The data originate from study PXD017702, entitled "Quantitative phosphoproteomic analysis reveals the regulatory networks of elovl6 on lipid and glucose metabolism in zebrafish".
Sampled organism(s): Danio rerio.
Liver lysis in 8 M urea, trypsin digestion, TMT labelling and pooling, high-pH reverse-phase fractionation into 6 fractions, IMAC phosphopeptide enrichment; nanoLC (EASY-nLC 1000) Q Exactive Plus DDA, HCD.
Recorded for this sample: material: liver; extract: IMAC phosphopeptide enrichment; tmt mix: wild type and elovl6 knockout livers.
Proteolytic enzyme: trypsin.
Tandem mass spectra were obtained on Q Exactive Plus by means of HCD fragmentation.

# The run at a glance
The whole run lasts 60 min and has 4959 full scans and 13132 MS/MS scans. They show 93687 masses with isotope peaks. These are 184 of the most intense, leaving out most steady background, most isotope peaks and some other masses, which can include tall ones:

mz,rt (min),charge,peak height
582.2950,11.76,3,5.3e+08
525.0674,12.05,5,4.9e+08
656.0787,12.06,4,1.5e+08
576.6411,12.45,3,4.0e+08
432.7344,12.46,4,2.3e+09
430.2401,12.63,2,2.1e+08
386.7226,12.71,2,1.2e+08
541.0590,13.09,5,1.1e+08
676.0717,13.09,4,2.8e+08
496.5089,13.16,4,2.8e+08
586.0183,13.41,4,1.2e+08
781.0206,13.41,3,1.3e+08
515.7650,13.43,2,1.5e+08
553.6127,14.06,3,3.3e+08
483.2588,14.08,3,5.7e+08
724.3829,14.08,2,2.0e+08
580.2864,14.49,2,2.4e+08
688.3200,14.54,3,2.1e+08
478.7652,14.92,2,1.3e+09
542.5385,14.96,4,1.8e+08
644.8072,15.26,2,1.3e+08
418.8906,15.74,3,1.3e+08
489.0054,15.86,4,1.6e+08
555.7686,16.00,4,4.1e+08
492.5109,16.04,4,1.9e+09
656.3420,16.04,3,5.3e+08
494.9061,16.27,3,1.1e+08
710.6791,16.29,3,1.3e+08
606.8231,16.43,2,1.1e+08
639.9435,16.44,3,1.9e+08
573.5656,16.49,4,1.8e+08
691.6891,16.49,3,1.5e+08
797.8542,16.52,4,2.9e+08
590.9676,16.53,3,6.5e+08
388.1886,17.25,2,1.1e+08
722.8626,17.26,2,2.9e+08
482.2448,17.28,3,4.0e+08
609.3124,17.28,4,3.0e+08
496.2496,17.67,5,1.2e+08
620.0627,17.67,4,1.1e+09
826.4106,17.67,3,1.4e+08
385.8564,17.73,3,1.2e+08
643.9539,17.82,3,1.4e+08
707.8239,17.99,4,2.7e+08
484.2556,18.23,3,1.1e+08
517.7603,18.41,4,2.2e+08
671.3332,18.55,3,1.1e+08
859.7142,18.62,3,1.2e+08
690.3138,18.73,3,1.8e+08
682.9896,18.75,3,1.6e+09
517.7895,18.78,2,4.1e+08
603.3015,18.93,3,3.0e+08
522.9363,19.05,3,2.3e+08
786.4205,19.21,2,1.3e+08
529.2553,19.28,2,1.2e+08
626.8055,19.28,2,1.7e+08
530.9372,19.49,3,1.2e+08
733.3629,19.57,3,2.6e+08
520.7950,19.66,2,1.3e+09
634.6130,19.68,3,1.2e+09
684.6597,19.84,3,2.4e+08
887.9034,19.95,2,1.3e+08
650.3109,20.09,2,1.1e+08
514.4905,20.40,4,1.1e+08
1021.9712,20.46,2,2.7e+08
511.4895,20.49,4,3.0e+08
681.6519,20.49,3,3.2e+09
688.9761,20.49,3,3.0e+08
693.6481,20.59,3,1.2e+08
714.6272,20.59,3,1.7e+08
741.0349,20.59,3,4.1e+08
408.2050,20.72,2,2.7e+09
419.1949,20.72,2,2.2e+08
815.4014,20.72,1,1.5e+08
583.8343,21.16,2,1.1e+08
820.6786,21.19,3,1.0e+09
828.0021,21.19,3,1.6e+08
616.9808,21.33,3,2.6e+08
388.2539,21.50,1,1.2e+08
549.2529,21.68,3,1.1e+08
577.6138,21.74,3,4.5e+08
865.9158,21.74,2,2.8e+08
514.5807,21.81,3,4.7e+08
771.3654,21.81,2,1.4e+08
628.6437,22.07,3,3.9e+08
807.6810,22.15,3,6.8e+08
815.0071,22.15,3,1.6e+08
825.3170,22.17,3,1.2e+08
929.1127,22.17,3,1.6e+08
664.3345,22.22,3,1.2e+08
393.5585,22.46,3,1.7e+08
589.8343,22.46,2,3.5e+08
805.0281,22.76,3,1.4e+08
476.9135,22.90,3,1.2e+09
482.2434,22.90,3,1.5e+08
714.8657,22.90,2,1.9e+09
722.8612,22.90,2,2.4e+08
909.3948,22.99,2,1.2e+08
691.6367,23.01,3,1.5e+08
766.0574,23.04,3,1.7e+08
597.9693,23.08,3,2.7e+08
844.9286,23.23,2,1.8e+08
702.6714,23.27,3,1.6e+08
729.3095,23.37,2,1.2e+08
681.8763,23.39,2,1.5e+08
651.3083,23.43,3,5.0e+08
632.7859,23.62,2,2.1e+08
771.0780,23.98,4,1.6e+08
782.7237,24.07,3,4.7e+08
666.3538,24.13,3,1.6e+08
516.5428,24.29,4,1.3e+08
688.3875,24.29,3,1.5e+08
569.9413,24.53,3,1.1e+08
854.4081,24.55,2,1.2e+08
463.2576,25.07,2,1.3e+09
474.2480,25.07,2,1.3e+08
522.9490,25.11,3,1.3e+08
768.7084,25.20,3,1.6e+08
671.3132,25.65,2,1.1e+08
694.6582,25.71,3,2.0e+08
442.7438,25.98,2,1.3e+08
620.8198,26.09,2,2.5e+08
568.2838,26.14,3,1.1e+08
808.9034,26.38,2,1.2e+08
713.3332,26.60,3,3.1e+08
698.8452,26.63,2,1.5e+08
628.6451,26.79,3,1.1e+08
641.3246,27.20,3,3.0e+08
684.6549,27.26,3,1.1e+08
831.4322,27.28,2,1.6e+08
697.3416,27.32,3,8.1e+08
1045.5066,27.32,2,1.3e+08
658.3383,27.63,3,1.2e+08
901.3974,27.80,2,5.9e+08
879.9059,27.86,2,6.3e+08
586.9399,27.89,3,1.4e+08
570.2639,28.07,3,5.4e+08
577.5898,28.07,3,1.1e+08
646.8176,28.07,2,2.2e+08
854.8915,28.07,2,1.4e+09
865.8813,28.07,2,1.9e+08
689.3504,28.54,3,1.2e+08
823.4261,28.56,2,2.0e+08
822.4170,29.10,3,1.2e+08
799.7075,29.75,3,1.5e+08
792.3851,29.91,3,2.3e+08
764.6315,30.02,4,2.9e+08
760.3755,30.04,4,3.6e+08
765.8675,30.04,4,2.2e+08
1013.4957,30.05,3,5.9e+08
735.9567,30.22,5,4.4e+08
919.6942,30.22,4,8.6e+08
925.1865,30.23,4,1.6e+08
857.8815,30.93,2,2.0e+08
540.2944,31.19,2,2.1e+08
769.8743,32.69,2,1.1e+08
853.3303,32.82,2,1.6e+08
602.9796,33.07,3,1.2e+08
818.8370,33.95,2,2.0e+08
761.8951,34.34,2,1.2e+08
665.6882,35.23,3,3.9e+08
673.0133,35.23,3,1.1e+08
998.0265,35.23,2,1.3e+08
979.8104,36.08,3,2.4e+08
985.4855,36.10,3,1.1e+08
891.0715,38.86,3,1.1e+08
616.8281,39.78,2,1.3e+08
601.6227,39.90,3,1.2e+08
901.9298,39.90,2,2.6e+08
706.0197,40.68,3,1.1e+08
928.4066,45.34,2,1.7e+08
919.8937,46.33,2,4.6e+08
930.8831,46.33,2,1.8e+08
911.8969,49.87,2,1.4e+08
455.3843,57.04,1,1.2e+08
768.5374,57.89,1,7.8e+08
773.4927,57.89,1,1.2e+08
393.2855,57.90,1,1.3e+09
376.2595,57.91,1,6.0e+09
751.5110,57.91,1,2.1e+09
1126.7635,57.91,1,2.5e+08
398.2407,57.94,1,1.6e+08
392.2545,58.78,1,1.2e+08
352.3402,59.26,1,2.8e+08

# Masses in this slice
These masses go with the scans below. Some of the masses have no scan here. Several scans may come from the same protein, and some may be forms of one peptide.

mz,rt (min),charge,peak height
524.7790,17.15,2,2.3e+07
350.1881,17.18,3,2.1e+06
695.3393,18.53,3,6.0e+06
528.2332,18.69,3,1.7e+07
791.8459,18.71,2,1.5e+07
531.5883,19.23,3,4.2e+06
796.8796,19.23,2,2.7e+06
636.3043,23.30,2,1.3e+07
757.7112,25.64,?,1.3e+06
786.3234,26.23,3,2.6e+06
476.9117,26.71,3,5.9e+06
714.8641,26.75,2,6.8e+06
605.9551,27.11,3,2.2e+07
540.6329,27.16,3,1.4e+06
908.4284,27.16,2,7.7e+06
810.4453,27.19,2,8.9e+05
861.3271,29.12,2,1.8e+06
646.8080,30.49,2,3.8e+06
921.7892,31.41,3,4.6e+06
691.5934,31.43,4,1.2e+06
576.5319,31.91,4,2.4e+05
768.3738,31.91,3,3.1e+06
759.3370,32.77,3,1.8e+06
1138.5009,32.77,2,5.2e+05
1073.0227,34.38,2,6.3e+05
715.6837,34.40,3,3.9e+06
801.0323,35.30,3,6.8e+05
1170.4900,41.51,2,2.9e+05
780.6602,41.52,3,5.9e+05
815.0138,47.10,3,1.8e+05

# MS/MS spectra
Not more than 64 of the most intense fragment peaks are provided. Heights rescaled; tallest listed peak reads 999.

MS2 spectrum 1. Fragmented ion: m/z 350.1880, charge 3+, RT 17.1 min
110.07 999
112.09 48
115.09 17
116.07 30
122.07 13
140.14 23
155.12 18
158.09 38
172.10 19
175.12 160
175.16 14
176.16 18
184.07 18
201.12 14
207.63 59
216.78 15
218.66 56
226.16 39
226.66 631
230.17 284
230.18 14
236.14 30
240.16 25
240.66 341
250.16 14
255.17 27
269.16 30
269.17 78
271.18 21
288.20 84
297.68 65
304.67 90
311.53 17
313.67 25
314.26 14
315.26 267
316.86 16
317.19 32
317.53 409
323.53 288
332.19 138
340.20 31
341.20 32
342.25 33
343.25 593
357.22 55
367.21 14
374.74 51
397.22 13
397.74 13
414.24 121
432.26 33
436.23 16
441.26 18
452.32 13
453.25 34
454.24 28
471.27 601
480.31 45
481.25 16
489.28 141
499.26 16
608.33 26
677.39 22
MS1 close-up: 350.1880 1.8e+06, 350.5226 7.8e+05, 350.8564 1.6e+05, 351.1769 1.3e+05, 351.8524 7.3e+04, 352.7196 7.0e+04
Peptide call: [TMT6plex]-IHGGS[Phospho]LR (prob. 90%)
Protein: Ephrin type-B receptor 4b (ephb4b, O73878)
Matched peaks: 110.07 immonium H, 112.09 immonium R-NH3, 158.09 y1-NH3, 175.12 y1, 207.63 y4-H3PO4^2+, 230.17 whole tag, 236.14 y5-H3PO4^2+, 240.66 b2^2+, 269.17 b3^2+, 271.18 y2-NH3, 288.20 y2, 297.68 b4^2+, 304.67 y6-H3PO4^2+, 315.26 a1, 317.53 precursor-H3PO4^3+, 332.19 b5-H3PO4^2+, 343.25 b1, 357.22 y3-H3PO4, 414.24 y4-H3PO4, 452.32 a2, 471.27 y5-H3PO4, 480.31 b2, 608.33 y6-H3PO4

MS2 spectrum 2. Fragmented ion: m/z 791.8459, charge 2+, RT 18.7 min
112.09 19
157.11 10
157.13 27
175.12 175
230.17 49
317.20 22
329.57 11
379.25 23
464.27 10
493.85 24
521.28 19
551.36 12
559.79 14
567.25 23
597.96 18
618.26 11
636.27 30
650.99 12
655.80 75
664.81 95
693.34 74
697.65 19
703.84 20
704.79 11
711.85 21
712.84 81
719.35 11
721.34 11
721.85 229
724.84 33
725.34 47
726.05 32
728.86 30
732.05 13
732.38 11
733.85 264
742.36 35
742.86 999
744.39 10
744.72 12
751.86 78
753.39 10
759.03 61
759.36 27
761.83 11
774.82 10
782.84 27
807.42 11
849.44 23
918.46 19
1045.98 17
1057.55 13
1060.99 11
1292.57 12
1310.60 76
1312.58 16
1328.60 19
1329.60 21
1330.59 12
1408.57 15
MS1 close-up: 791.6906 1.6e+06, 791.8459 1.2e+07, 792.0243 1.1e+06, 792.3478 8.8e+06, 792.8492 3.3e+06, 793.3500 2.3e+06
Peptide call: [TMT6plex]-SFGGDRS[Phospho]YGGDR (prob. 99%)
Protein: Cold inducible RNA binding protein b isoform 3 (cirbpb, A0A8M1P6M4)
Matched peaks: 112.09 immonium R-NH3, 157.11 y1-H2O, 175.12 y1, 230.17 whole tag, 317.20 b1, 464.27 b2, 567.25 y5, 636.27 y6-H3PO4, 655.80 b11-H3PO4^2+, 693.34 b5, 704.79 b11^2+, 742.86 precursor-H3PO4^2+, 782.84 precursor-H2O^2+, 849.44 b6, 918.46 b7-H3PO4, 1310.60 b11-H3PO4, 1408.57 b11

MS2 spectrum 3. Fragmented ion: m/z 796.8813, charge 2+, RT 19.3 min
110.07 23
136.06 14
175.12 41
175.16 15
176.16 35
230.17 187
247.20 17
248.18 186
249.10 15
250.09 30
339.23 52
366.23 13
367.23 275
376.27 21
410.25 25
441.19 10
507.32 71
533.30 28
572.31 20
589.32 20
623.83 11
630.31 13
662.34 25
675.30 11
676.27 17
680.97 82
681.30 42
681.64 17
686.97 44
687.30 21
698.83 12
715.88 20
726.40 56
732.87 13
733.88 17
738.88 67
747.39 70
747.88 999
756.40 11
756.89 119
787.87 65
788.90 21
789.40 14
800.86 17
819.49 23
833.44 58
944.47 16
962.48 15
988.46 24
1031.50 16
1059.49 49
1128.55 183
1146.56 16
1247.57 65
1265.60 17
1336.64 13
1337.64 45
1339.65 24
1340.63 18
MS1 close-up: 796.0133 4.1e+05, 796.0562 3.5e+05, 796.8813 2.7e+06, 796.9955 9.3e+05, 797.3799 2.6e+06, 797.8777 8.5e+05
Peptide call: [TMT6plex]-HPS[Phospho]EPNDMK[TMT6plex] (prob. 99%)
Protein: Rho GTPase-activating protein 32 (arhgap32a, F1RDK4)
Matched peaks: 110.07 immonium H, 230.17 whole tag, 339.23 a1, 367.23 b1, 376.27 y1, 507.32 y2, 533.30 b3-H3PO4, 662.34 b4-H3PO4, 787.87 precursor-H2O^2+, 833.44 y5, 944.47 y6-H2O, 962.48 y6, 988.46 b7-H3PO4, 1031.50 y7-H3PO4, 1128.55 y8-H3PO4

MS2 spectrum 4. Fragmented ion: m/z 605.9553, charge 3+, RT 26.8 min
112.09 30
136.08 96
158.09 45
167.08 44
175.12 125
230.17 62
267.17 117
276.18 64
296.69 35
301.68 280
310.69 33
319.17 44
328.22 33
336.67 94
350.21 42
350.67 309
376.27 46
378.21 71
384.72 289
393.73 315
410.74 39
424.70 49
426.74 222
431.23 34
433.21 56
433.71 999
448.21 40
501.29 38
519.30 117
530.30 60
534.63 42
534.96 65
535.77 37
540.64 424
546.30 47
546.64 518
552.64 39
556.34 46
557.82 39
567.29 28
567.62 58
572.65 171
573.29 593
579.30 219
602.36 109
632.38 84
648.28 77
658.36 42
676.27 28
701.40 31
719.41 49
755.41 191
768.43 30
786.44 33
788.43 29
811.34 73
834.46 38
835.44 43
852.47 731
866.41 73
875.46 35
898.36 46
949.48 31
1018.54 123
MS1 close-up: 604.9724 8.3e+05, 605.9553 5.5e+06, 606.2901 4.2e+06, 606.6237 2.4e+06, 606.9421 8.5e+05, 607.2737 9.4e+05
Peptide call: [TMT6plex]-FRS[Phospho]PS[Phospho]PPQVQAGR (prob. 99%)
Protein: Zinc finger CCHC domain-containing protein 7 (zcchc7, A0A8M3B5M8)
Matched peaks: 112.09 immonium R-NH3, 158.09 y1-NH3, 175.12 y1, 230.17 whole tag, 267.17 b2^2+, 301.68 b3-H3PO4^2+, 350.21 b4-H3PO4^2+, 350.67 b3^2+, 378.21 y7^2+, 426.74 y8^2+, 431.23 y4, 433.71 b5-H3PO4^2+, 530.30 y5, 573.29 precursor-H3PO4^3+, 602.36 b3-H3PO4, 658.36 y6, 755.41 y7, 835.44 y8-NH3, 852.47 y8, 866.41 b5-H3PO4, 1018.54 y10-H3PO4

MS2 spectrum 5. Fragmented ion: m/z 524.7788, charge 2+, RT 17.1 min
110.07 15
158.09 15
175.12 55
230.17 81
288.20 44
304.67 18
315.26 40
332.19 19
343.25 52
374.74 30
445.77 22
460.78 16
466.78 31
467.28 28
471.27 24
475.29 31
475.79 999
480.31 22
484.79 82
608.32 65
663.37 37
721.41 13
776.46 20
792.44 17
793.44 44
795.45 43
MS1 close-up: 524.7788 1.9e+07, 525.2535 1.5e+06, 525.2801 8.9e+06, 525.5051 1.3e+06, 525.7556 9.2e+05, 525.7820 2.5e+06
Same neutral mass as scan 1, in a different charge state and at about the same time. The peaks in common include that scan's b1, b2, y1 and y2.
Peptide call: [TMT6plex]-IHGGS[Phospho]LR (prob. 75%)
Protein: Ephrin type-B receptor 4b (ephb4b, O73878), if the peptide is right
Matched peaks: 110.07 immonium H, 158.09 y1-NH3, 175.12 y1, 230.17 whole tag, 288.20 y2, 304.67 y6-H3PO4^2+, 315.26 a1, 332.19 b5-H3PO4^2+, 343.25 b1, 471.27 y5-H3PO4, 475.79 precursor-H3PO4^2+, 480.31 b2, 608.32 y6-H3PO4, 663.37 b5-H3PO4, 776.46 b6-H3PO4

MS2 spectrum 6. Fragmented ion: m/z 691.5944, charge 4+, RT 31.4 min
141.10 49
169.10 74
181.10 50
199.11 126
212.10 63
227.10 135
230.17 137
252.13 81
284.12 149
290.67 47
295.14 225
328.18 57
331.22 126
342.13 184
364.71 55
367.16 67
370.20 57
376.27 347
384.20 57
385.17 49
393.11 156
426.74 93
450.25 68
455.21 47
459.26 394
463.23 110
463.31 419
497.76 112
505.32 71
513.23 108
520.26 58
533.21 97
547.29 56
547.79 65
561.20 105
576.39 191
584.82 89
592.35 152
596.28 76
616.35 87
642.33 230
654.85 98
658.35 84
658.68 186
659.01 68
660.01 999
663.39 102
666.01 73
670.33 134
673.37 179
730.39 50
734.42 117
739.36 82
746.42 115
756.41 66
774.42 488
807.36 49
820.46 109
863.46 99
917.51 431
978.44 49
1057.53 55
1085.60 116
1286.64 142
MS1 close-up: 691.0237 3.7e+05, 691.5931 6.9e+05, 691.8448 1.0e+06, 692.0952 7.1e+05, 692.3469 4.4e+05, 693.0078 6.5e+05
Peptide call: [TMT6plex]-TPSTGTPADTQPNT[Phospho]PAPEDLSK[TMT6plex] (prob. 99%)
Protein: Chromodomain helicase DNA-binding protein 4b (chd4b, F1RBT2)
Matched peaks: 230.17 whole tag, 284.12 PAD internal, 331.22 b1, 342.13 PED internal, 376.27 y1, 385.17 TPAD internal, 393.11 PNT[Phospho] internal, 450.25 y6-H2O^2+, 455.21 PEDL internal, 459.26 y6^2+, 463.31 y2, 513.23 PADTQ internal, 561.20 PNT[Phospho]PA internal, 576.39 y3, 584.82 y9-H3PO4^2+, 616.35 b4, 673.37 b5, 739.36 y11^2+, 746.42 a6, 756.41 b6-H2O, 774.42 b6, 820.46 y5, 917.51 y6, 1057.53 b9, 1085.60 y8, 1286.64 b11

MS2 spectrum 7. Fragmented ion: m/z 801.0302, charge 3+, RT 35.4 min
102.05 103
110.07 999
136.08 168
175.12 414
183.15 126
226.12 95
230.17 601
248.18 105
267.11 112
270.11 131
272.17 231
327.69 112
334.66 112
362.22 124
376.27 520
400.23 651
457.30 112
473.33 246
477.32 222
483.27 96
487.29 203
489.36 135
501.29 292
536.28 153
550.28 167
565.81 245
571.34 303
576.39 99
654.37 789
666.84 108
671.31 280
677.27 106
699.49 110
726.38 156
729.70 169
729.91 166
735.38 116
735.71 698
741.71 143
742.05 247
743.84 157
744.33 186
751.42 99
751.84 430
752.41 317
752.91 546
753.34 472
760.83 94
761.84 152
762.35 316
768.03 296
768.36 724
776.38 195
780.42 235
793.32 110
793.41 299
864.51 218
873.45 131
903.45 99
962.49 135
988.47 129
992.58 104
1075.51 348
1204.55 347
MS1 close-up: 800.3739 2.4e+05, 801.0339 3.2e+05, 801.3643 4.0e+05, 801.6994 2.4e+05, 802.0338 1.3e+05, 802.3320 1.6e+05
Peptide call: [TMT6plex]-GGLNT[Phospho]PLHESDFSGVT[Phospho]PQR (prob. 85%) or [TMT6plex]-GGLNT[Phospho]PLHESDFS[Phospho]GVTPQR (prob. 10%)
Protein: Cell division cycle 5-like protein isoform X1 (cdc5l, A0AC58HMF3)
Matched peaks (best match): 102.05 immonium E, 110.07 immonium H, 175.12 y1, 226.12 PQ internal, 230.17 whole tag, 267.11 HE internal, 400.23 y3, 457.30 b3, 483.27 y4-H3PO4, 501.29 b8-H3PO4^2+, 550.28 b8^2+, 565.81 b9-H3PO4^2+, 571.34 b4, 654.37 b5-H3PO4, 666.84 b11-H3PO4^2+, 671.31 y12-H3PO4^2+, 726.38 y7-H3PO4, 751.42 b6-H3PO4, 768.36 precursor-H3PO4^3+, 776.38 y14-H3PO4^2+, 864.51 b7-H3PO4, 873.45 y8-H3PO4, 962.49 b7, 988.47 y9-H3PO4, 1075.51 y10-H3PO4, 1204.55 y11-H3PO4

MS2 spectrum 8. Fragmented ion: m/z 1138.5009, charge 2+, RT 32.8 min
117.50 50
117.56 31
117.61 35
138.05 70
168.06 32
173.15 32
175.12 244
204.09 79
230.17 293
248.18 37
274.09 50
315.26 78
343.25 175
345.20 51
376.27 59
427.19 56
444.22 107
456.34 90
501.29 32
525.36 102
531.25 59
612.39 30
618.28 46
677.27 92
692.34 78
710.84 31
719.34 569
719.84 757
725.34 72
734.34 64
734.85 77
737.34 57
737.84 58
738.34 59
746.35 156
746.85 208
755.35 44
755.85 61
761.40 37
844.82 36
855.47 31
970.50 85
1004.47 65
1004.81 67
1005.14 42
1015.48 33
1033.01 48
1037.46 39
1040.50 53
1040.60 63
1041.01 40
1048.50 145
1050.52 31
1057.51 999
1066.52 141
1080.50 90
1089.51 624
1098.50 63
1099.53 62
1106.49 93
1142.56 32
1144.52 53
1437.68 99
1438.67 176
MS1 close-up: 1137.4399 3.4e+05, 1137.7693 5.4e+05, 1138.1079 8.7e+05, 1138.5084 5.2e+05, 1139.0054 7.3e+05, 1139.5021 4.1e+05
Peptide call: [TMT6plex]-LLS[Phospho]SNEDENSM[Oxidation]LSSPGDR (prob. 80%) or [TMT6plex]-LLSS[Phospho]NEDENSM[Oxidation]LSSPGDR (prob. 15%)
Protein: Mediator of RNA polymerase II transcription subunit 24 (med24, Q2PW47)
Matched peaks (best match): 175.12 y1, 230.17 whole tag, 315.26 a1, 343.25 b1, 427.19 y4-NH3, 444.22 y4, 456.34 b2, 525.36 b3-H3PO4, 531.25 y5, 612.39 b4-H3PO4, 618.28 y6, 855.47 b6-H3PO4, 970.50 b7-H3PO4, 1015.48 y10-CH4SO, 1089.51 precursor-H3PO4^2+, 1106.49 precursor-CH4SO^2+, 1144.52 y11-CH4SO

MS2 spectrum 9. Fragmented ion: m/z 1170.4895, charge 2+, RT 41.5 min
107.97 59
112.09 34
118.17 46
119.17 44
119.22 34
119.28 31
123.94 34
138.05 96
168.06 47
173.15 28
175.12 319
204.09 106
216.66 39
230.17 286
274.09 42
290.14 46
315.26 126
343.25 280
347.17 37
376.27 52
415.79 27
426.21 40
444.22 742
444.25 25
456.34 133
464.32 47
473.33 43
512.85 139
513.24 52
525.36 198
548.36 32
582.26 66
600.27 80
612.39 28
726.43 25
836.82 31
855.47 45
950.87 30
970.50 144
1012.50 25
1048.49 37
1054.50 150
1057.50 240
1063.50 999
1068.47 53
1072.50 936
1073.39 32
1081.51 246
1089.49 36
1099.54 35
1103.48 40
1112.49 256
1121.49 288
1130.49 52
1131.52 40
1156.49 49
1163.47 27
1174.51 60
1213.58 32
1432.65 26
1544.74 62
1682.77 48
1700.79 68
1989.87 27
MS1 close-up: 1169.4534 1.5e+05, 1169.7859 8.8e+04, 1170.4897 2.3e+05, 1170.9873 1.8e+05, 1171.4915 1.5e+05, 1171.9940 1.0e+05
Peptide call: [TMT6plex]-LLS[Phospho]SNEDENSMLSS[Phospho]PGDR (prob. 90%) or [TMT6plex]-LLSS[Phospho]NEDENSMLSS[Phospho]PGDR (prob. 10%)
Protein: Mediator of RNA polymerase II transcription subunit 24 (med24, Q2PW47)
Matched peaks (best match): 112.09 immonium R-NH3, 175.12 y1, 230.17 whole tag, 290.14 y2, 315.26 a1, 343.25 b1, 347.17 y3, 426.21 y4-H2O, 444.22 y4, 456.34 b2, 513.24 y5-H3PO4, 525.36 b3-H3PO4, 600.27 y6-H3PO4, 612.39 b4-H3PO4, 726.43 b5-H3PO4, 855.47 b6-H3PO4, 970.50 b7-H3PO4, 1068.47 b7, 1099.54 b8-H3PO4, 1121.49 precursor-H3PO4^2+, 1174.51 y11-H3PO4, 1213.58 b9-H3PO4, 1544.74 b12-H3PO4

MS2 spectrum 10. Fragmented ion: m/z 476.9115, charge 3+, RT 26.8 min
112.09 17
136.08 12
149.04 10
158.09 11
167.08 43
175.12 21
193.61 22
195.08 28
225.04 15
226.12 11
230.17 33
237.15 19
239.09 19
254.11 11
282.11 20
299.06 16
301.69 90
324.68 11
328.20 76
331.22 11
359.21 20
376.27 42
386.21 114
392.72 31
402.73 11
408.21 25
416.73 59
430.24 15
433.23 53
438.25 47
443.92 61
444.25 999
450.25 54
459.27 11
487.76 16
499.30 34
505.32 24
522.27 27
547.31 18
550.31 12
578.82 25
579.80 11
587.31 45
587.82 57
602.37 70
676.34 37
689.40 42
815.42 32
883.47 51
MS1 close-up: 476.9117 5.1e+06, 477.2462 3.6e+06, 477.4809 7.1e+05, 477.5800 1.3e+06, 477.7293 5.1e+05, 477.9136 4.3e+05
Peptide call: [TMT6plex]-TFS[Phospho]ERLPGGR (prob. 95%)
Protein: E3 ubiquitin-protein ligase ZNRF1 (wu:fb37d03, Q6PFI9)
Matched peaks: 112.09 immonium R-NH3, 158.09 y1-NH3, 175.12 y1, 193.61 y4^2+, 230.17 whole tag, 328.20 y6^2+, 331.22 b1, 386.21 y4, 392.72 y7^2+, 416.73 b5-H3PO4^2+, 444.25 precursor-H3PO4^3+, 499.30 y5, 547.31 b3-H3PO4, 550.31 b8-H3PO4^2+, 578.82 b9-H3PO4^2+, 676.34 b4-H3PO4

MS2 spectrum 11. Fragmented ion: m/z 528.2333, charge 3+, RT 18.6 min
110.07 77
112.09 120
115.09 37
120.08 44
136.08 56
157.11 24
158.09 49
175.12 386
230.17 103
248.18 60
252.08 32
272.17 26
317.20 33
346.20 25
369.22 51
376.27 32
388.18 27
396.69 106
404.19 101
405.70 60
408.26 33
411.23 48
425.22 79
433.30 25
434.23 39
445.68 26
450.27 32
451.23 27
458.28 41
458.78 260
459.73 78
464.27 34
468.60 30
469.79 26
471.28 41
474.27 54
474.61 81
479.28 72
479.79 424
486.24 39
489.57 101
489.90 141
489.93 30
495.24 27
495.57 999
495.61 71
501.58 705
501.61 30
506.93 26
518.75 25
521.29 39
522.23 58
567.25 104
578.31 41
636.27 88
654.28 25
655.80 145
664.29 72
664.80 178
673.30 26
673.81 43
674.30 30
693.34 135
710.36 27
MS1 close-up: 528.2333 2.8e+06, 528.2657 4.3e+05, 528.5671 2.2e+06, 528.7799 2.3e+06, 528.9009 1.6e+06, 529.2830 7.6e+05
Same neutral mass as scan 2, at another charge and at about the same time. The peaks in common include scan 2's b1, b2, b5, y1 and y5.
Peptide call: [TMT6plex]-SFGGDRS[Phospho]YGGDR (prob. 99%)
Protein: Cold inducible RNA binding protein b isoform 3 (cirbpb, A0A8M1P6M4)
Matched peaks: 112.09 immonium R-NH3, 120.08 immonium F, 136.08 immonium Y, 157.11 y1-H2O, 158.09 y1-NH3, 175.12 y1, 230.17 whole tag, 317.20 b1, 396.69 y7-H3PO4^2+, 404.19 y4, 425.22 b6^2+, 445.68 y7^2+, 459.73 b7-H3PO4^2+, 464.27 b2, 495.57 precursor-H3PO4^3+, 521.29 b3, 522.23 precursor-H2O^3+, 567.25 y5, 578.31 b4, 636.27 y6-H3PO4, 655.80 b11-H3PO4^2+, 693.34 b5

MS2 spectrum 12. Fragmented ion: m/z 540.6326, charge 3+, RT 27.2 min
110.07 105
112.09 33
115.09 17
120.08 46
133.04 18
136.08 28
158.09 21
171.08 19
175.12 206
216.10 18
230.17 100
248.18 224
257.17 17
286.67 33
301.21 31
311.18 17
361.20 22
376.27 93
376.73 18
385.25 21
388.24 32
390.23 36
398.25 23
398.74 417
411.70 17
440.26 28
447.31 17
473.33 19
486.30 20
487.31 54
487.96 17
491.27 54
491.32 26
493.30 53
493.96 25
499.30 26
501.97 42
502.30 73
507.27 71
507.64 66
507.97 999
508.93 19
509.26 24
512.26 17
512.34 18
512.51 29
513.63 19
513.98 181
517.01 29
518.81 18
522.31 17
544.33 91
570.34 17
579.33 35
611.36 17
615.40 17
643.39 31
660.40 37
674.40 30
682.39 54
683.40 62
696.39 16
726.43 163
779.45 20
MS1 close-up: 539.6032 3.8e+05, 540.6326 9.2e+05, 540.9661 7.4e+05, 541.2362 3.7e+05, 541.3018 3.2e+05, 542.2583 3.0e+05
Peptide call: [TMT6plex]-ASVGVT[Phospho]PGRTPLR (prob. 99%)
Protein: Cell division cycle 5-like protein isoform X1 (cdc5l, A0AC58HMF3)
Matched peaks: 112.09 immonium R-NH3, 158.09 y1-NH3, 175.12 y1, 230.17 whole tag, 301.21 b1, 311.18 PGR internal, 385.25 y3, 388.24 b2, 390.23 y7-NH3^2+, 398.74 y7^2+, 440.26 y8-H3PO4^2+, 486.30 y4, 487.31 b3, 507.97 precursor-H3PO4^3+, 518.81 b9-H3PO4^2+, 544.33 b4, 611.36 y12-H3PO4^2+, 615.40 a5, 643.39 b5, 674.40 b12-H3PO4^2+, 682.39 y6-NH3, 726.43 b6-H3PO4, 779.45 y7-NH3

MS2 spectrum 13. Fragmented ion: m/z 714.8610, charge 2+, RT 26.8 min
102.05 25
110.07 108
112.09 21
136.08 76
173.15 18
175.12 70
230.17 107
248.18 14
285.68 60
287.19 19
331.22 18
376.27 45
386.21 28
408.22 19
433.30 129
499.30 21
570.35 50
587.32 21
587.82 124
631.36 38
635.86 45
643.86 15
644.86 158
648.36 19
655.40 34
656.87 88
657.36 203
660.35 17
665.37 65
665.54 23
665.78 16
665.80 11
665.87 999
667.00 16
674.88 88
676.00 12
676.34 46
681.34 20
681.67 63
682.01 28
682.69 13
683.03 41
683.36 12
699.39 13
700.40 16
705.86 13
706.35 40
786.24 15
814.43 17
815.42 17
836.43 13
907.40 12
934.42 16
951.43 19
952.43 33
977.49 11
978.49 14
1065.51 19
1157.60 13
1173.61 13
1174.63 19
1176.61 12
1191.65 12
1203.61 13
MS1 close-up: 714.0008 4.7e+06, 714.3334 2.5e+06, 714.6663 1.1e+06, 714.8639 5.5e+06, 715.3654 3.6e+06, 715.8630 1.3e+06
The same neutral mass as scan 10, at another charge and at about the same time. The peaks in common include that scan's b1, y1, y4 and y5.
Peptide call: [TMT6plex]-TFS[Phospho]ERLPGGR (prob. 95%)
Protein: E3 ubiquitin-protein ligase ZNRF1 (wu:fb37d03, Q6PFI9)
Matched peaks: 102.05 immonium E, 112.09 immonium R-NH3, 175.12 y1, 230.17 whole tag, 331.22 b1, 386.21 y4, 499.30 y5, 655.40 y6, 665.87 precursor-H3PO4^2+, 676.34 b4-H3PO4, 705.86 precursor-H2O^2+, 706.35 precursor-NH3^2+, 934.42 y8-NH3, 951.43 y8

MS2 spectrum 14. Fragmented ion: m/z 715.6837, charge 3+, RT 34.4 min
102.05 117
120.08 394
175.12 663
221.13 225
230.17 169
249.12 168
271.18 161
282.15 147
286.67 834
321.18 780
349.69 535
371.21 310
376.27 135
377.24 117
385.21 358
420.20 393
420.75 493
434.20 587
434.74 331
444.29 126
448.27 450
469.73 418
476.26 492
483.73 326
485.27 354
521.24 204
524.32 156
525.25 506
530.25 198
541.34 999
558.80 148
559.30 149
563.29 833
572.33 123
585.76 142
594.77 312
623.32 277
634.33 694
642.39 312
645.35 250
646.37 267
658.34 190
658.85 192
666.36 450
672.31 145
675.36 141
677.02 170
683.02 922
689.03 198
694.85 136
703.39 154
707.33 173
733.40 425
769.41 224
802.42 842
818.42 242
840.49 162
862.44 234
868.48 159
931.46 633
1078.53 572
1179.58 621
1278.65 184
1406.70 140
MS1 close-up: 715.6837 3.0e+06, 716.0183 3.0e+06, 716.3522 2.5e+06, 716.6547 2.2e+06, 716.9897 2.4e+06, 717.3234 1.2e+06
Peptide call: [TMT6plex]-RADS[Phospho]GAVTFEC[Carbamidomethyl]TPGLVR (prob. 99%)
Protein: Rho GTPase-activating protein 32 (arhgap32a, F1RDK4)
Matched peaks: 102.05 immonium E, 120.08 immonium F, 175.12 y1, 221.13 TF-CO internal, 230.17 whole tag, 249.12 TF internal, 271.18 y5^2+, 286.67 b3^2+, 321.18 b4-H3PO4^2+, 349.69 b5-H3PO4^2+, 385.21 b6-H3PO4^2+, 434.20 b6^2+, 434.74 b7-H3PO4^2+, 444.29 y4, 483.73 b7^2+, 485.27 b8-H3PO4^2+, 524.32 y5-NH3, 525.25 b8-H2O^2+, 541.34 y5, 558.80 b9-H3PO4^2+, 559.30 b9-H3PO4^2+ iso1, 572.33 b3, 623.32 b10-H3PO4^2+, 642.39 y6, 672.31 b10^2+, 683.02 precursor-H3PO4^3+, 694.85 y13-H2O^2+, 769.41 b6-H3PO4, 802.42 y7, 868.48 b7-H3PO4, 931.46 y8, 1078.53 y9, 1179.58 y10, 1278.65 y11, 1406.70 y13

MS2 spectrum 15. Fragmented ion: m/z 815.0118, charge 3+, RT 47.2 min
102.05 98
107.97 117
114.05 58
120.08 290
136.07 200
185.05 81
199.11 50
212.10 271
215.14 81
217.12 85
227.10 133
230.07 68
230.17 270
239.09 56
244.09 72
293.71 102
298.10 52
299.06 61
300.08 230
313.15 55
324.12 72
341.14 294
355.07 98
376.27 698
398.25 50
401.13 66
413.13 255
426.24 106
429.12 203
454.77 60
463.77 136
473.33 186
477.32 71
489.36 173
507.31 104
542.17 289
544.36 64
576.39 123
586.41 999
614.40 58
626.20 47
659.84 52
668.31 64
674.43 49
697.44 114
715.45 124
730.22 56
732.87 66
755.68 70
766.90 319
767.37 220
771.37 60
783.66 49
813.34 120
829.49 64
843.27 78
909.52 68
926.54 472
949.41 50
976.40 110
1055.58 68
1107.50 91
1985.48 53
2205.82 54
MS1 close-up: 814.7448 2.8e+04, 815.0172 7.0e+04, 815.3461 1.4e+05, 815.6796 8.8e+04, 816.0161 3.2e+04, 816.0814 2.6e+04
Peptide call: [Acetyl]-ADS[Phospho]DEWDADNFEPNEPIK[TMT6plex] (prob. 99%)
Protein: Eukaryotic translation initiation factor 3 subunit J-B (eif3jb, Q803P1)
Matched peaks: 102.05 immonium E, 114.05 b1, 120.08 immonium F, 199.11 EP-CO internal, 212.10 PN internal, 227.10 EP internal, 230.07 DN internal, 230.17 whole tag, 244.09 NE internal, 293.71 y3^2+, 298.10 b3-H3PO4, 341.14 EPN internal, 376.27 y1, 413.13 b4-H3PO4, 454.77 y6-H2O^2+, 463.77 y6^2+, 489.36 y2, 542.17 b5-H3PO4, 586.41 y3, 697.44 y4-H2O, 715.45 y4, 829.49 y5, 843.27 b7-H3PO4, 909.52 y6-NH3, 926.54 y6, 1055.58 y7

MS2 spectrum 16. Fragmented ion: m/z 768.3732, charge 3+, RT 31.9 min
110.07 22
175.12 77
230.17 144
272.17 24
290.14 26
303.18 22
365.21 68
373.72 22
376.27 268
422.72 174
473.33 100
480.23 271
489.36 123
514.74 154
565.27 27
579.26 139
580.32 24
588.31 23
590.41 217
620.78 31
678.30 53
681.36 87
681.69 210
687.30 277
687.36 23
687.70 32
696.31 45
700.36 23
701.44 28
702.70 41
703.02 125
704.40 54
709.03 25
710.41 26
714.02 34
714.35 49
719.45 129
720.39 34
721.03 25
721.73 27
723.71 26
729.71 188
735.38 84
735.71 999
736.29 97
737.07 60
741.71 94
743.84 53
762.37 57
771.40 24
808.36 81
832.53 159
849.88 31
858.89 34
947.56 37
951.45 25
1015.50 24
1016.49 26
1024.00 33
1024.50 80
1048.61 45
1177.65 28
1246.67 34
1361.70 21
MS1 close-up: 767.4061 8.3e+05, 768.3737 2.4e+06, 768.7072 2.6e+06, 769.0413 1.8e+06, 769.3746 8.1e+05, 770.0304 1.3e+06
Peptide call: [TMT6plex]-VERDDDS[Phospho]ETDLETIK[TMT6plex] (prob. 99%)
Protein: Zinc finger and BTB domain-containing protein 1 isoform X1 (zbtb1, A0AC58I2N7)
Matched peaks: 230.17 whole tag, 365.21 b4^2+, 376.27 y1, 422.72 b5^2+, 480.23 b6^2+, 489.36 y2, 514.74 b7-H3PO4^2+, 579.26 b8-H3PO4^2+, 580.32 y8-H2O^2+, 590.41 y3, 687.30 b10-H3PO4^2+, 701.44 y4-H2O, 719.45 y4, 735.71 precursor-H3PO4^3+, 736.29 b10^2+, 743.84 b11-H3PO4^2+, 762.37 precursor-H2O^3+, 808.36 b12-H3PO4^2+, 832.53 y5, 858.89 b13-H3PO4^2+, 947.56 y6, 1048.61 y7, 1177.65 y8, 1246.67 y9-H3PO4, 1361.70 y10-H3PO4

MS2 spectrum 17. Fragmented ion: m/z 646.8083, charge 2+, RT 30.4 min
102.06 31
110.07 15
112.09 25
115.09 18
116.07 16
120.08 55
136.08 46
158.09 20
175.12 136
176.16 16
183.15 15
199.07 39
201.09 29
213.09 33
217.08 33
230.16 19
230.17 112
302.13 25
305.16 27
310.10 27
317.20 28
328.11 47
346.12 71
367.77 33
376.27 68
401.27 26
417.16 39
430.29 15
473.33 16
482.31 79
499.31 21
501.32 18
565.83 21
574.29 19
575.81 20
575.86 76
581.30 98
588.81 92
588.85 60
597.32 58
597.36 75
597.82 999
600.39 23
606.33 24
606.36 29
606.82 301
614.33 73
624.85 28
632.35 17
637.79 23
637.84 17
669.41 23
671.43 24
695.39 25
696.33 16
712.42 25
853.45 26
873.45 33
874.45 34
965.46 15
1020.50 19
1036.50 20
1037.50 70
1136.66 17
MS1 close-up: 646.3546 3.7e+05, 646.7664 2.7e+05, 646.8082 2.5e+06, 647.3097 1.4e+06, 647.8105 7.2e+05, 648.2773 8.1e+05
Peptide call: [TMT6plex]-SLS[Phospho]DTSAFR (prob. 98%)
Protein: Phosphatase and actin regulator (phactr2, A0AB32T3V4)
Matched peaks: 112.09 immonium R-NH3, 120.08 immonium F, 158.09 y1-NH3, 175.12 y1, 199.07 DT-H2O internal, 217.08 DT internal, 230.17 whole tag, 305.16 y2-NH3, 317.20 b1, 430.29 b2, 499.31 b3-H3PO4, 581.30 y5, 597.82 precursor-H3PO4^2+, 614.33 b4-H3PO4, 696.33 y6, 873.45 b7-H3PO4, 874.45 b7-H3PO4 iso1

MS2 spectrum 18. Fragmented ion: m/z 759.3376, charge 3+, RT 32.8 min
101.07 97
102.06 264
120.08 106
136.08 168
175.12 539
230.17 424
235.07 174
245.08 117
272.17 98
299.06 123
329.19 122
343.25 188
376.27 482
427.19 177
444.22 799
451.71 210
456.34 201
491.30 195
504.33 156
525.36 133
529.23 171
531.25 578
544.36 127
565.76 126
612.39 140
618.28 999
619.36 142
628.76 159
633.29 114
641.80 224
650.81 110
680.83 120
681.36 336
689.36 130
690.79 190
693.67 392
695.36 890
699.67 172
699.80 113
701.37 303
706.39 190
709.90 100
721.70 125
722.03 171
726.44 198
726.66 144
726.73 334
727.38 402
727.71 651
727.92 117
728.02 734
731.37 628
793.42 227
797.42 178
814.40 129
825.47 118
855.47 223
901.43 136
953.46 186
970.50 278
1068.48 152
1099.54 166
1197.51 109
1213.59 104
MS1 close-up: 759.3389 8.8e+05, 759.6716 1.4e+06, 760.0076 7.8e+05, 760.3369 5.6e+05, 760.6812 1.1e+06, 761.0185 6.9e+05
Against scan 9, this peptide measures about 63.97 Da lighter. The peaks in common include scan 9's b1, b2, b7, y1 and y4.
Peptide call: [TMT6plex]-LLS[Phospho]SNEDENSM[Oxidation]LSSPGDR (prob. 75%) or [TMT6plex]-LLSS[Phospho]NEDENSM[Oxidation]LSSPGDR (prob. 20%)
Protein: Mediator of RNA polymerase II transcription subunit 24 (med24, Q2PW47)
Matched peaks (best match): 102.06 immonium E, 175.12 y1, 230.17 whole tag, 343.25 b1, 427.19 y4-NH3, 444.22 y4, 456.34 b2, 525.36 b3-H3PO4, 531.25 y5, 612.39 b4-H3PO4, 618.28 y6, 726.44 b5-H3PO4, 731.37 y7, 814.40 y8-CH4SO, 855.47 b6-H3PO4, 901.43 y9-CH4SO, 953.46 b6, 970.50 b7-H3PO4, 1068.48 b7, 1099.54 b8-H3PO4, 1197.51 b8, 1213.59 b9-H3PO4

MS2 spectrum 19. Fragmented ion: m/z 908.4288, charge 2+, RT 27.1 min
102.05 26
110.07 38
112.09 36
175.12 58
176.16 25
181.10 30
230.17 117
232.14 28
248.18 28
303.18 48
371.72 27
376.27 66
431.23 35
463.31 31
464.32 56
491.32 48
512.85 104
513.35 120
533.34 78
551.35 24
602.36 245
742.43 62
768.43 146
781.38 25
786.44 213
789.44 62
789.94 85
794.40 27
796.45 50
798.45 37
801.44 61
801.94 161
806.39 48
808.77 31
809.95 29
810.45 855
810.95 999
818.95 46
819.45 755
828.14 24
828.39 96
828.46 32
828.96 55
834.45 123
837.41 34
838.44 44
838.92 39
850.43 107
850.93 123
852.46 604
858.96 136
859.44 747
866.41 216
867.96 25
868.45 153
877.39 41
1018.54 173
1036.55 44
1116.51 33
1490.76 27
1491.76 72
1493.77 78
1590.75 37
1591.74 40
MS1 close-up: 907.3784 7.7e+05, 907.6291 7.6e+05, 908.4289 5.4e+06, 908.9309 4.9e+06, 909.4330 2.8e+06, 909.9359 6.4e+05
The same neutral mass as scan 4, in a different charge state and at about the same time. Recurring here: that scan's y1, y4 and y8.
Peptide call: [TMT6plex]-FRS[Phospho]PS[Phospho]PPQVQAGR (prob. 99%)
Protein: Zinc finger CCHC domain-containing protein 7 (zcchc7, A0A8M3B5M8)
Matched peaks: 112.09 immonium R-NH3, 175.12 y1, 230.17 whole tag, 232.14 y2, 303.18 y3, 431.23 y4, 533.34 b2, 602.36 b3-H3PO4, 852.46 y8, 859.44 precursor-H3PO4^2+, 866.41 b5-H3PO4, 1018.54 y10-H3PO4, 1116.51 y10

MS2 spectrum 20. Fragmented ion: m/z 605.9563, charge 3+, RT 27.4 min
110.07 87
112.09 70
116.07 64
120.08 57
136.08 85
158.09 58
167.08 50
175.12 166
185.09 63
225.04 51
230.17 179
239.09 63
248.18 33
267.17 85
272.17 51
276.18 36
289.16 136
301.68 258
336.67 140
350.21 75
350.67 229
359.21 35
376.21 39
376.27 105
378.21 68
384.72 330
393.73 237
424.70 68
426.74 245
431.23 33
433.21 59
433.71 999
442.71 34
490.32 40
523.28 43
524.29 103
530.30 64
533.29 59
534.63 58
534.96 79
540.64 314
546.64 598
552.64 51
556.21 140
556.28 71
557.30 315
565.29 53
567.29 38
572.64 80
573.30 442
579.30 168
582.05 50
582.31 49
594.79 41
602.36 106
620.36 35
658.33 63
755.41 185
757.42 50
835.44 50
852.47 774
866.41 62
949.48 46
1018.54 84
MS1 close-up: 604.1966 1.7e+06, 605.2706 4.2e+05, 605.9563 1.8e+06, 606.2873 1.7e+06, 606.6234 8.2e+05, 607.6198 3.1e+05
The same precursor as scan 4. The peaks in common include that scan's b3^2+, y1, y4, y5, y7, y7^2+, y8 and y8^2+.
Peptide call: [TMT6plex]-FRS[Phospho]PS[Phospho]PPQVQAGR (prob. 99%)
Protein: Zinc finger CCHC domain-containing protein 7 (zcchc7, A0A8M3B5M8)
Matched peaks: 112.09 immonium R-NH3, 120.08 immonium F, 158.09 y1-NH3, 175.12 y1, 230.17 whole tag, 267.17 b2^2+, 301.68 b3-H3PO4^2+, 350.21 b4-H3PO4^2+, 350.67 b3^2+, 378.21 y7^2+, 426.74 y8^2+, 431.23 y4, 433.71 b5-H3PO4^2+, 530.30 y5, 573.30 precursor-H3PO4^3+, 594.79 b8-H3PO4^2+, 602.36 b3-H3PO4, 755.41 y7, 835.44 y8-NH3, 852.47 y8, 866.41 b5-H3PO4, 1018.54 y10-H3PO4

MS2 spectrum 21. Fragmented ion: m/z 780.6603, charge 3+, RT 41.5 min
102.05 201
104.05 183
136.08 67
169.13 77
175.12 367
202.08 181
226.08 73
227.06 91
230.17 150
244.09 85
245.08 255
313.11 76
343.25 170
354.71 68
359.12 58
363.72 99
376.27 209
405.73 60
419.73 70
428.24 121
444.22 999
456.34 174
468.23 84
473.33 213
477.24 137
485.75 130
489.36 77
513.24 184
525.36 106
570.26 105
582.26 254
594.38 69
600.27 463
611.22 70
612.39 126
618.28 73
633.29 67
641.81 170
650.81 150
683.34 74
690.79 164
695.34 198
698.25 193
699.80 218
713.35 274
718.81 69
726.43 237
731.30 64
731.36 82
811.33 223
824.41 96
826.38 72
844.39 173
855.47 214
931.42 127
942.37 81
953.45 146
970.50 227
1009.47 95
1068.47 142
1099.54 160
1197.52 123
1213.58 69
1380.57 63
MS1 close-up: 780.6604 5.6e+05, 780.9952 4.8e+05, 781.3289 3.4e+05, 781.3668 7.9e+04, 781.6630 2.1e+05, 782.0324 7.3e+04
The same neutral mass as scan 9, in a different charge state and at about the same time. Shared peaks include scan 9's b1, b2, b7, y1 and y4.
Peptide call: [TMT6plex]-LLS[Phospho]SNEDENSMLSS[Phospho]PGDR (prob. 75%) or [TMT6plex]-LLSS[Phospho]NEDENSMLSS[Phospho]PGDR (prob. 25%)
Protein: Mediator of RNA polymerase II transcription subunit 24 (med24, Q2PW47)
Matched peaks (best match): 102.05 immonium E, 104.05 immonium M, 175.12 y1, 202.08 SN internal, 226.08 NE-H2O internal, 227.06 ED-H2O internal, 230.17 whole tag, 244.09 NE internal, 245.08 ED internal, 343.25 b1, 359.12 NED internal, 444.22 y4, 456.34 b2, 513.24 y5-H3PO4, 525.36 b3-H3PO4, 600.27 y6-H3PO4, 611.22 y5, 612.39 b4-H3PO4, 698.25 y6, 713.35 y7-H3PO4, 726.43 b5-H3PO4, 811.33 y7, 824.41 b5, 844.39 y8-H3PO4, 855.47 b6-H3PO4, 931.42 y9-H3PO4, 942.37 y8, 953.45 b6, 970.50 b7-H3PO4, 1068.47 b7, 1099.54 b8-H3PO4, 1197.52 b8, 1213.58 b9-H3PO4, 1380.57 b10-H2O

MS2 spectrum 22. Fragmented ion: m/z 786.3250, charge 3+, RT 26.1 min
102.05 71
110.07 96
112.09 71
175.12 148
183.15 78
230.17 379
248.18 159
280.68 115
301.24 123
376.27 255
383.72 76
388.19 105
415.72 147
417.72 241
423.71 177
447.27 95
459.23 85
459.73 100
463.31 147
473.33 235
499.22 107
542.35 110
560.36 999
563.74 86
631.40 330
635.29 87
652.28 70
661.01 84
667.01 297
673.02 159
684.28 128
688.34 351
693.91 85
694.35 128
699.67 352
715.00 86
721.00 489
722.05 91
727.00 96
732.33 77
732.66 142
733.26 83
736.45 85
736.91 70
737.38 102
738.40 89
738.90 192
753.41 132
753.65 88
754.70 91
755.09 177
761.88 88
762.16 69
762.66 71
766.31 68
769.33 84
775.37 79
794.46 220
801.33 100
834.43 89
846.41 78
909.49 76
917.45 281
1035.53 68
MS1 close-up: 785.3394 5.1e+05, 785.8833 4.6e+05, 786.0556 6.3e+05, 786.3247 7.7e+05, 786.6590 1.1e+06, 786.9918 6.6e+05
Peptide call: [TMT6plex]-VM[Oxidation]RS[Phospho]ES[Phospho]EGS[Phospho]DYAPSK[TMT6plex] (prob. 90%)
Protein: Chromodomain helicase DNA-binding protein 4b (chd4b, F1RBT2)
Matched peaks: 102.05 immonium E, 112.09 immonium R-NH3, 230.17 whole tag, 280.68 y3^2+, 301.24 a1, 376.27 y1, 415.72 b5-H3PO4^2+, 463.31 y2, 499.22 b6-H3PO4^2+, 542.35 y3-H2O, 560.36 y3, 563.74 b7-H3PO4^2+, 631.40 y4, 733.26 b10-H3PO4^2+, 794.46 y5, 909.49 y6, 1035.53 y8-H3PO4

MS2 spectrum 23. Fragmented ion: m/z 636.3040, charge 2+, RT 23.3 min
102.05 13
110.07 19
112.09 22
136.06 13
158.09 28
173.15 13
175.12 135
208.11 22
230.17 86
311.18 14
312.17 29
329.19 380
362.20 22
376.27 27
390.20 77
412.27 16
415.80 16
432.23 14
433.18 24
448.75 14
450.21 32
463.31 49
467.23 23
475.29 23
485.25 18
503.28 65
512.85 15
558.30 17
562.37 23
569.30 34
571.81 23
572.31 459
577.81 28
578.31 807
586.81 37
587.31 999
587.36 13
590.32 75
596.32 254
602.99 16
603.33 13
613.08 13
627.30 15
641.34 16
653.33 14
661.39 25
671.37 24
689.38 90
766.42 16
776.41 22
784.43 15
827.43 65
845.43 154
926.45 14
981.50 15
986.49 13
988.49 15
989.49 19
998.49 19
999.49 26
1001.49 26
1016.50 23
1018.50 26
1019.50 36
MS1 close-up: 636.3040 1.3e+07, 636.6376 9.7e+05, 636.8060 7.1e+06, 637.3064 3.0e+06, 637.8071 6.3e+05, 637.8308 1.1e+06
Peptide call: [TMT6plex]-C[Carbamidomethyl]ISVSS[Phospho]PGR (prob. 99%)
Protein: Protein phosphatase 1 regulatory subunit 37 (ppp1r37, Q1L994)
Matched peaks: 112.09 immonium R-NH3, 158.09 y1-NH3, 175.12 y1, 230.17 whole tag, 311.18 y3-H2O, 312.17 y3-NH3, 329.19 y3, 362.20 a1, 390.20 b1, 475.29 a2, 485.25 y5-H3PO4, 503.28 b2, 572.31 b3-H2O, 587.31 precursor-H3PO4^2+, 590.32 b3, 627.30 precursor-H2O^2+, 661.39 a4, 671.37 b4-H2O, 689.38 b4, 776.41 b5, 784.43 y8-H3PO4, 845.43 b6-H3PO4

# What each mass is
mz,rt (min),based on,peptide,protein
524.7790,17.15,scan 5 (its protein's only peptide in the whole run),[TMT6plex]-IHGGS[Phospho]LR (uncertain),"ephb4b, if the peptide is right (rests on one peptide)"
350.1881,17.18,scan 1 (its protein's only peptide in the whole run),[TMT6plex]-IHGGS[Phospho]LR,ephb4b (rests on one peptide)
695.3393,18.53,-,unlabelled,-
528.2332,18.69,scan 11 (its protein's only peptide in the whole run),[TMT6plex]-SFGGDRS[Phospho]YGGDR,cirbpb (rests on one peptide)
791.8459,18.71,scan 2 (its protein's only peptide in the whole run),[TMT6plex]-SFGGDRS[Phospho]YGGDR,cirbpb (rests on one peptide)
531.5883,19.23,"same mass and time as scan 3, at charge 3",[TMT6plex]-HPS[Phospho]EPNDMK[TMT6plex],arhgap32a
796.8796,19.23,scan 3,[TMT6plex]-HPS[Phospho]EPNDMK[TMT6plex],arhgap32a
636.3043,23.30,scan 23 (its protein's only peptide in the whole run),[TMT6plex]-C[Carbamidomethyl]ISVSS[Phospho]PGR,ppp1r37 (rests on one peptide)
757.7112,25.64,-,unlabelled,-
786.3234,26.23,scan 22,[TMT6plex]-VM[Oxidation]RS[Phospho]ES[Phospho]EGS[Phospho]DYAPSK[TMT6plex],chd4b
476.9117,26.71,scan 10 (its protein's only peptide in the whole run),[TMT6plex]-TFS[Phospho]ERLPGGR,wu:fb37d03 (rests on one peptide)
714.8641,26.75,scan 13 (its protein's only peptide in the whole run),[TMT6plex]-TFS[Phospho]ERLPGGR,wu:fb37d03 (rests on one peptide)
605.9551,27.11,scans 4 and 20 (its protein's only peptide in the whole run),[TMT6plex]-FRS[Phospho]PS[Phospho]PPQVQAGR,zcchc7 (rests on one peptide)
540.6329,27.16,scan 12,[TMT6plex]-ASVGVT[Phospho]PGRTPLR,cdc5l
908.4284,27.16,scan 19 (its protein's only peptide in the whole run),[TMT6plex]-FRS[Phospho]PS[Phospho]PPQVQAGR,zcchc7 (rests on one peptide)
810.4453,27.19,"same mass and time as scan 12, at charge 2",[TMT6plex]-ASVGVT[Phospho]PGRTPLR,cdc5l
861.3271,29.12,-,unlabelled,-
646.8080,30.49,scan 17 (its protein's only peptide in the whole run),[TMT6plex]-SLS[Phospho]DTSAFR,phactr2 (rests on one peptide)
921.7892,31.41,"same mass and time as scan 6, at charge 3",[TMT6plex]-TPSTGTPADTQPNT[Phospho]PAPEDLSK[TMT6plex],chd4b
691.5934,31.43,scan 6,[TMT6plex]-TPSTGTPADTQPNT[Phospho]PAPEDLSK[TMT6plex],chd4b
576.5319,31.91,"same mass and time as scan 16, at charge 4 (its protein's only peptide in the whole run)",[TMT6plex]-VERDDDS[Phospho]ETDLETIK[TMT6plex],zbtb1 (rests on one peptide)
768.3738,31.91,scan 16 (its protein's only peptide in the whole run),[TMT6plex]-VERDDDS[Phospho]ETDLETIK[TMT6plex],zbtb1 (rests on one peptide)
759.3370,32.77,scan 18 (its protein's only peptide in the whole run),[TMT6plex]-LLS[Phospho]SNEDENSM[Oxidation]LSSPGDR (site uncertain),med24 (rests on one peptide)
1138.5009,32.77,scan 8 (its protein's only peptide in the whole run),[TMT6plex]-LLS[Phospho]SNEDENSM[Oxidation]LSSPGDR (site uncertain),med24 (rests on one peptide)
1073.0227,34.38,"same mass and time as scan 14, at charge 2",[TMT6plex]-RADS[Phospho]GAVTFEC[Carbamidomethyl]TPGLVR,arhgap32a
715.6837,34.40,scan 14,[TMT6plex]-RADS[Phospho]GAVTFEC[Carbamidomethyl]TPGLVR,arhgap32a
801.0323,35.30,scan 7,[TMT6plex]-GGLNT[Phospho]PLHESDFSGVT[Phospho]PQR (site uncertain),cdc5l
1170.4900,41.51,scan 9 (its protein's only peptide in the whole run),[TMT6plex]-LLS[Phospho]SNEDENSMLSS[Phospho]PGDR (site uncertain),med24 (rests on one peptide)
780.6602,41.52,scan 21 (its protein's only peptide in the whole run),[TMT6plex]-LLS[Phospho]SNEDENSMLSS[Phospho]PGDR (site uncertain),med24 (rests on one peptide)
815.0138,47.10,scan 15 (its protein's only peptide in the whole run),[Acetyl]-ADS[Phospho]DEWDADNFEPNEPIK[TMT6plex],eif3jb (rests on one peptide)

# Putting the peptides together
- Scans 3 and 14: 2 peptides of Rho GTPase-activating protein 32 (arhgap32a, F1RDK4). These scans cover residues 667-675 and 915-931 of its 1676 residues.
- Scans 6 and 22: 2 peptides of Chromodomain helicase DNA-binding protein 4b (chd4b, F1RBT2). These scans cover residues 78-92 and 1553-1574 of its 1953 residues.
- Scans 7 and 12: 2 peptides of Cell division cycle 5-like protein isoform X1 (cdc5l, A0AC58HMF3). These scans cover residues 381-399 and 433-445 of its 852 residues.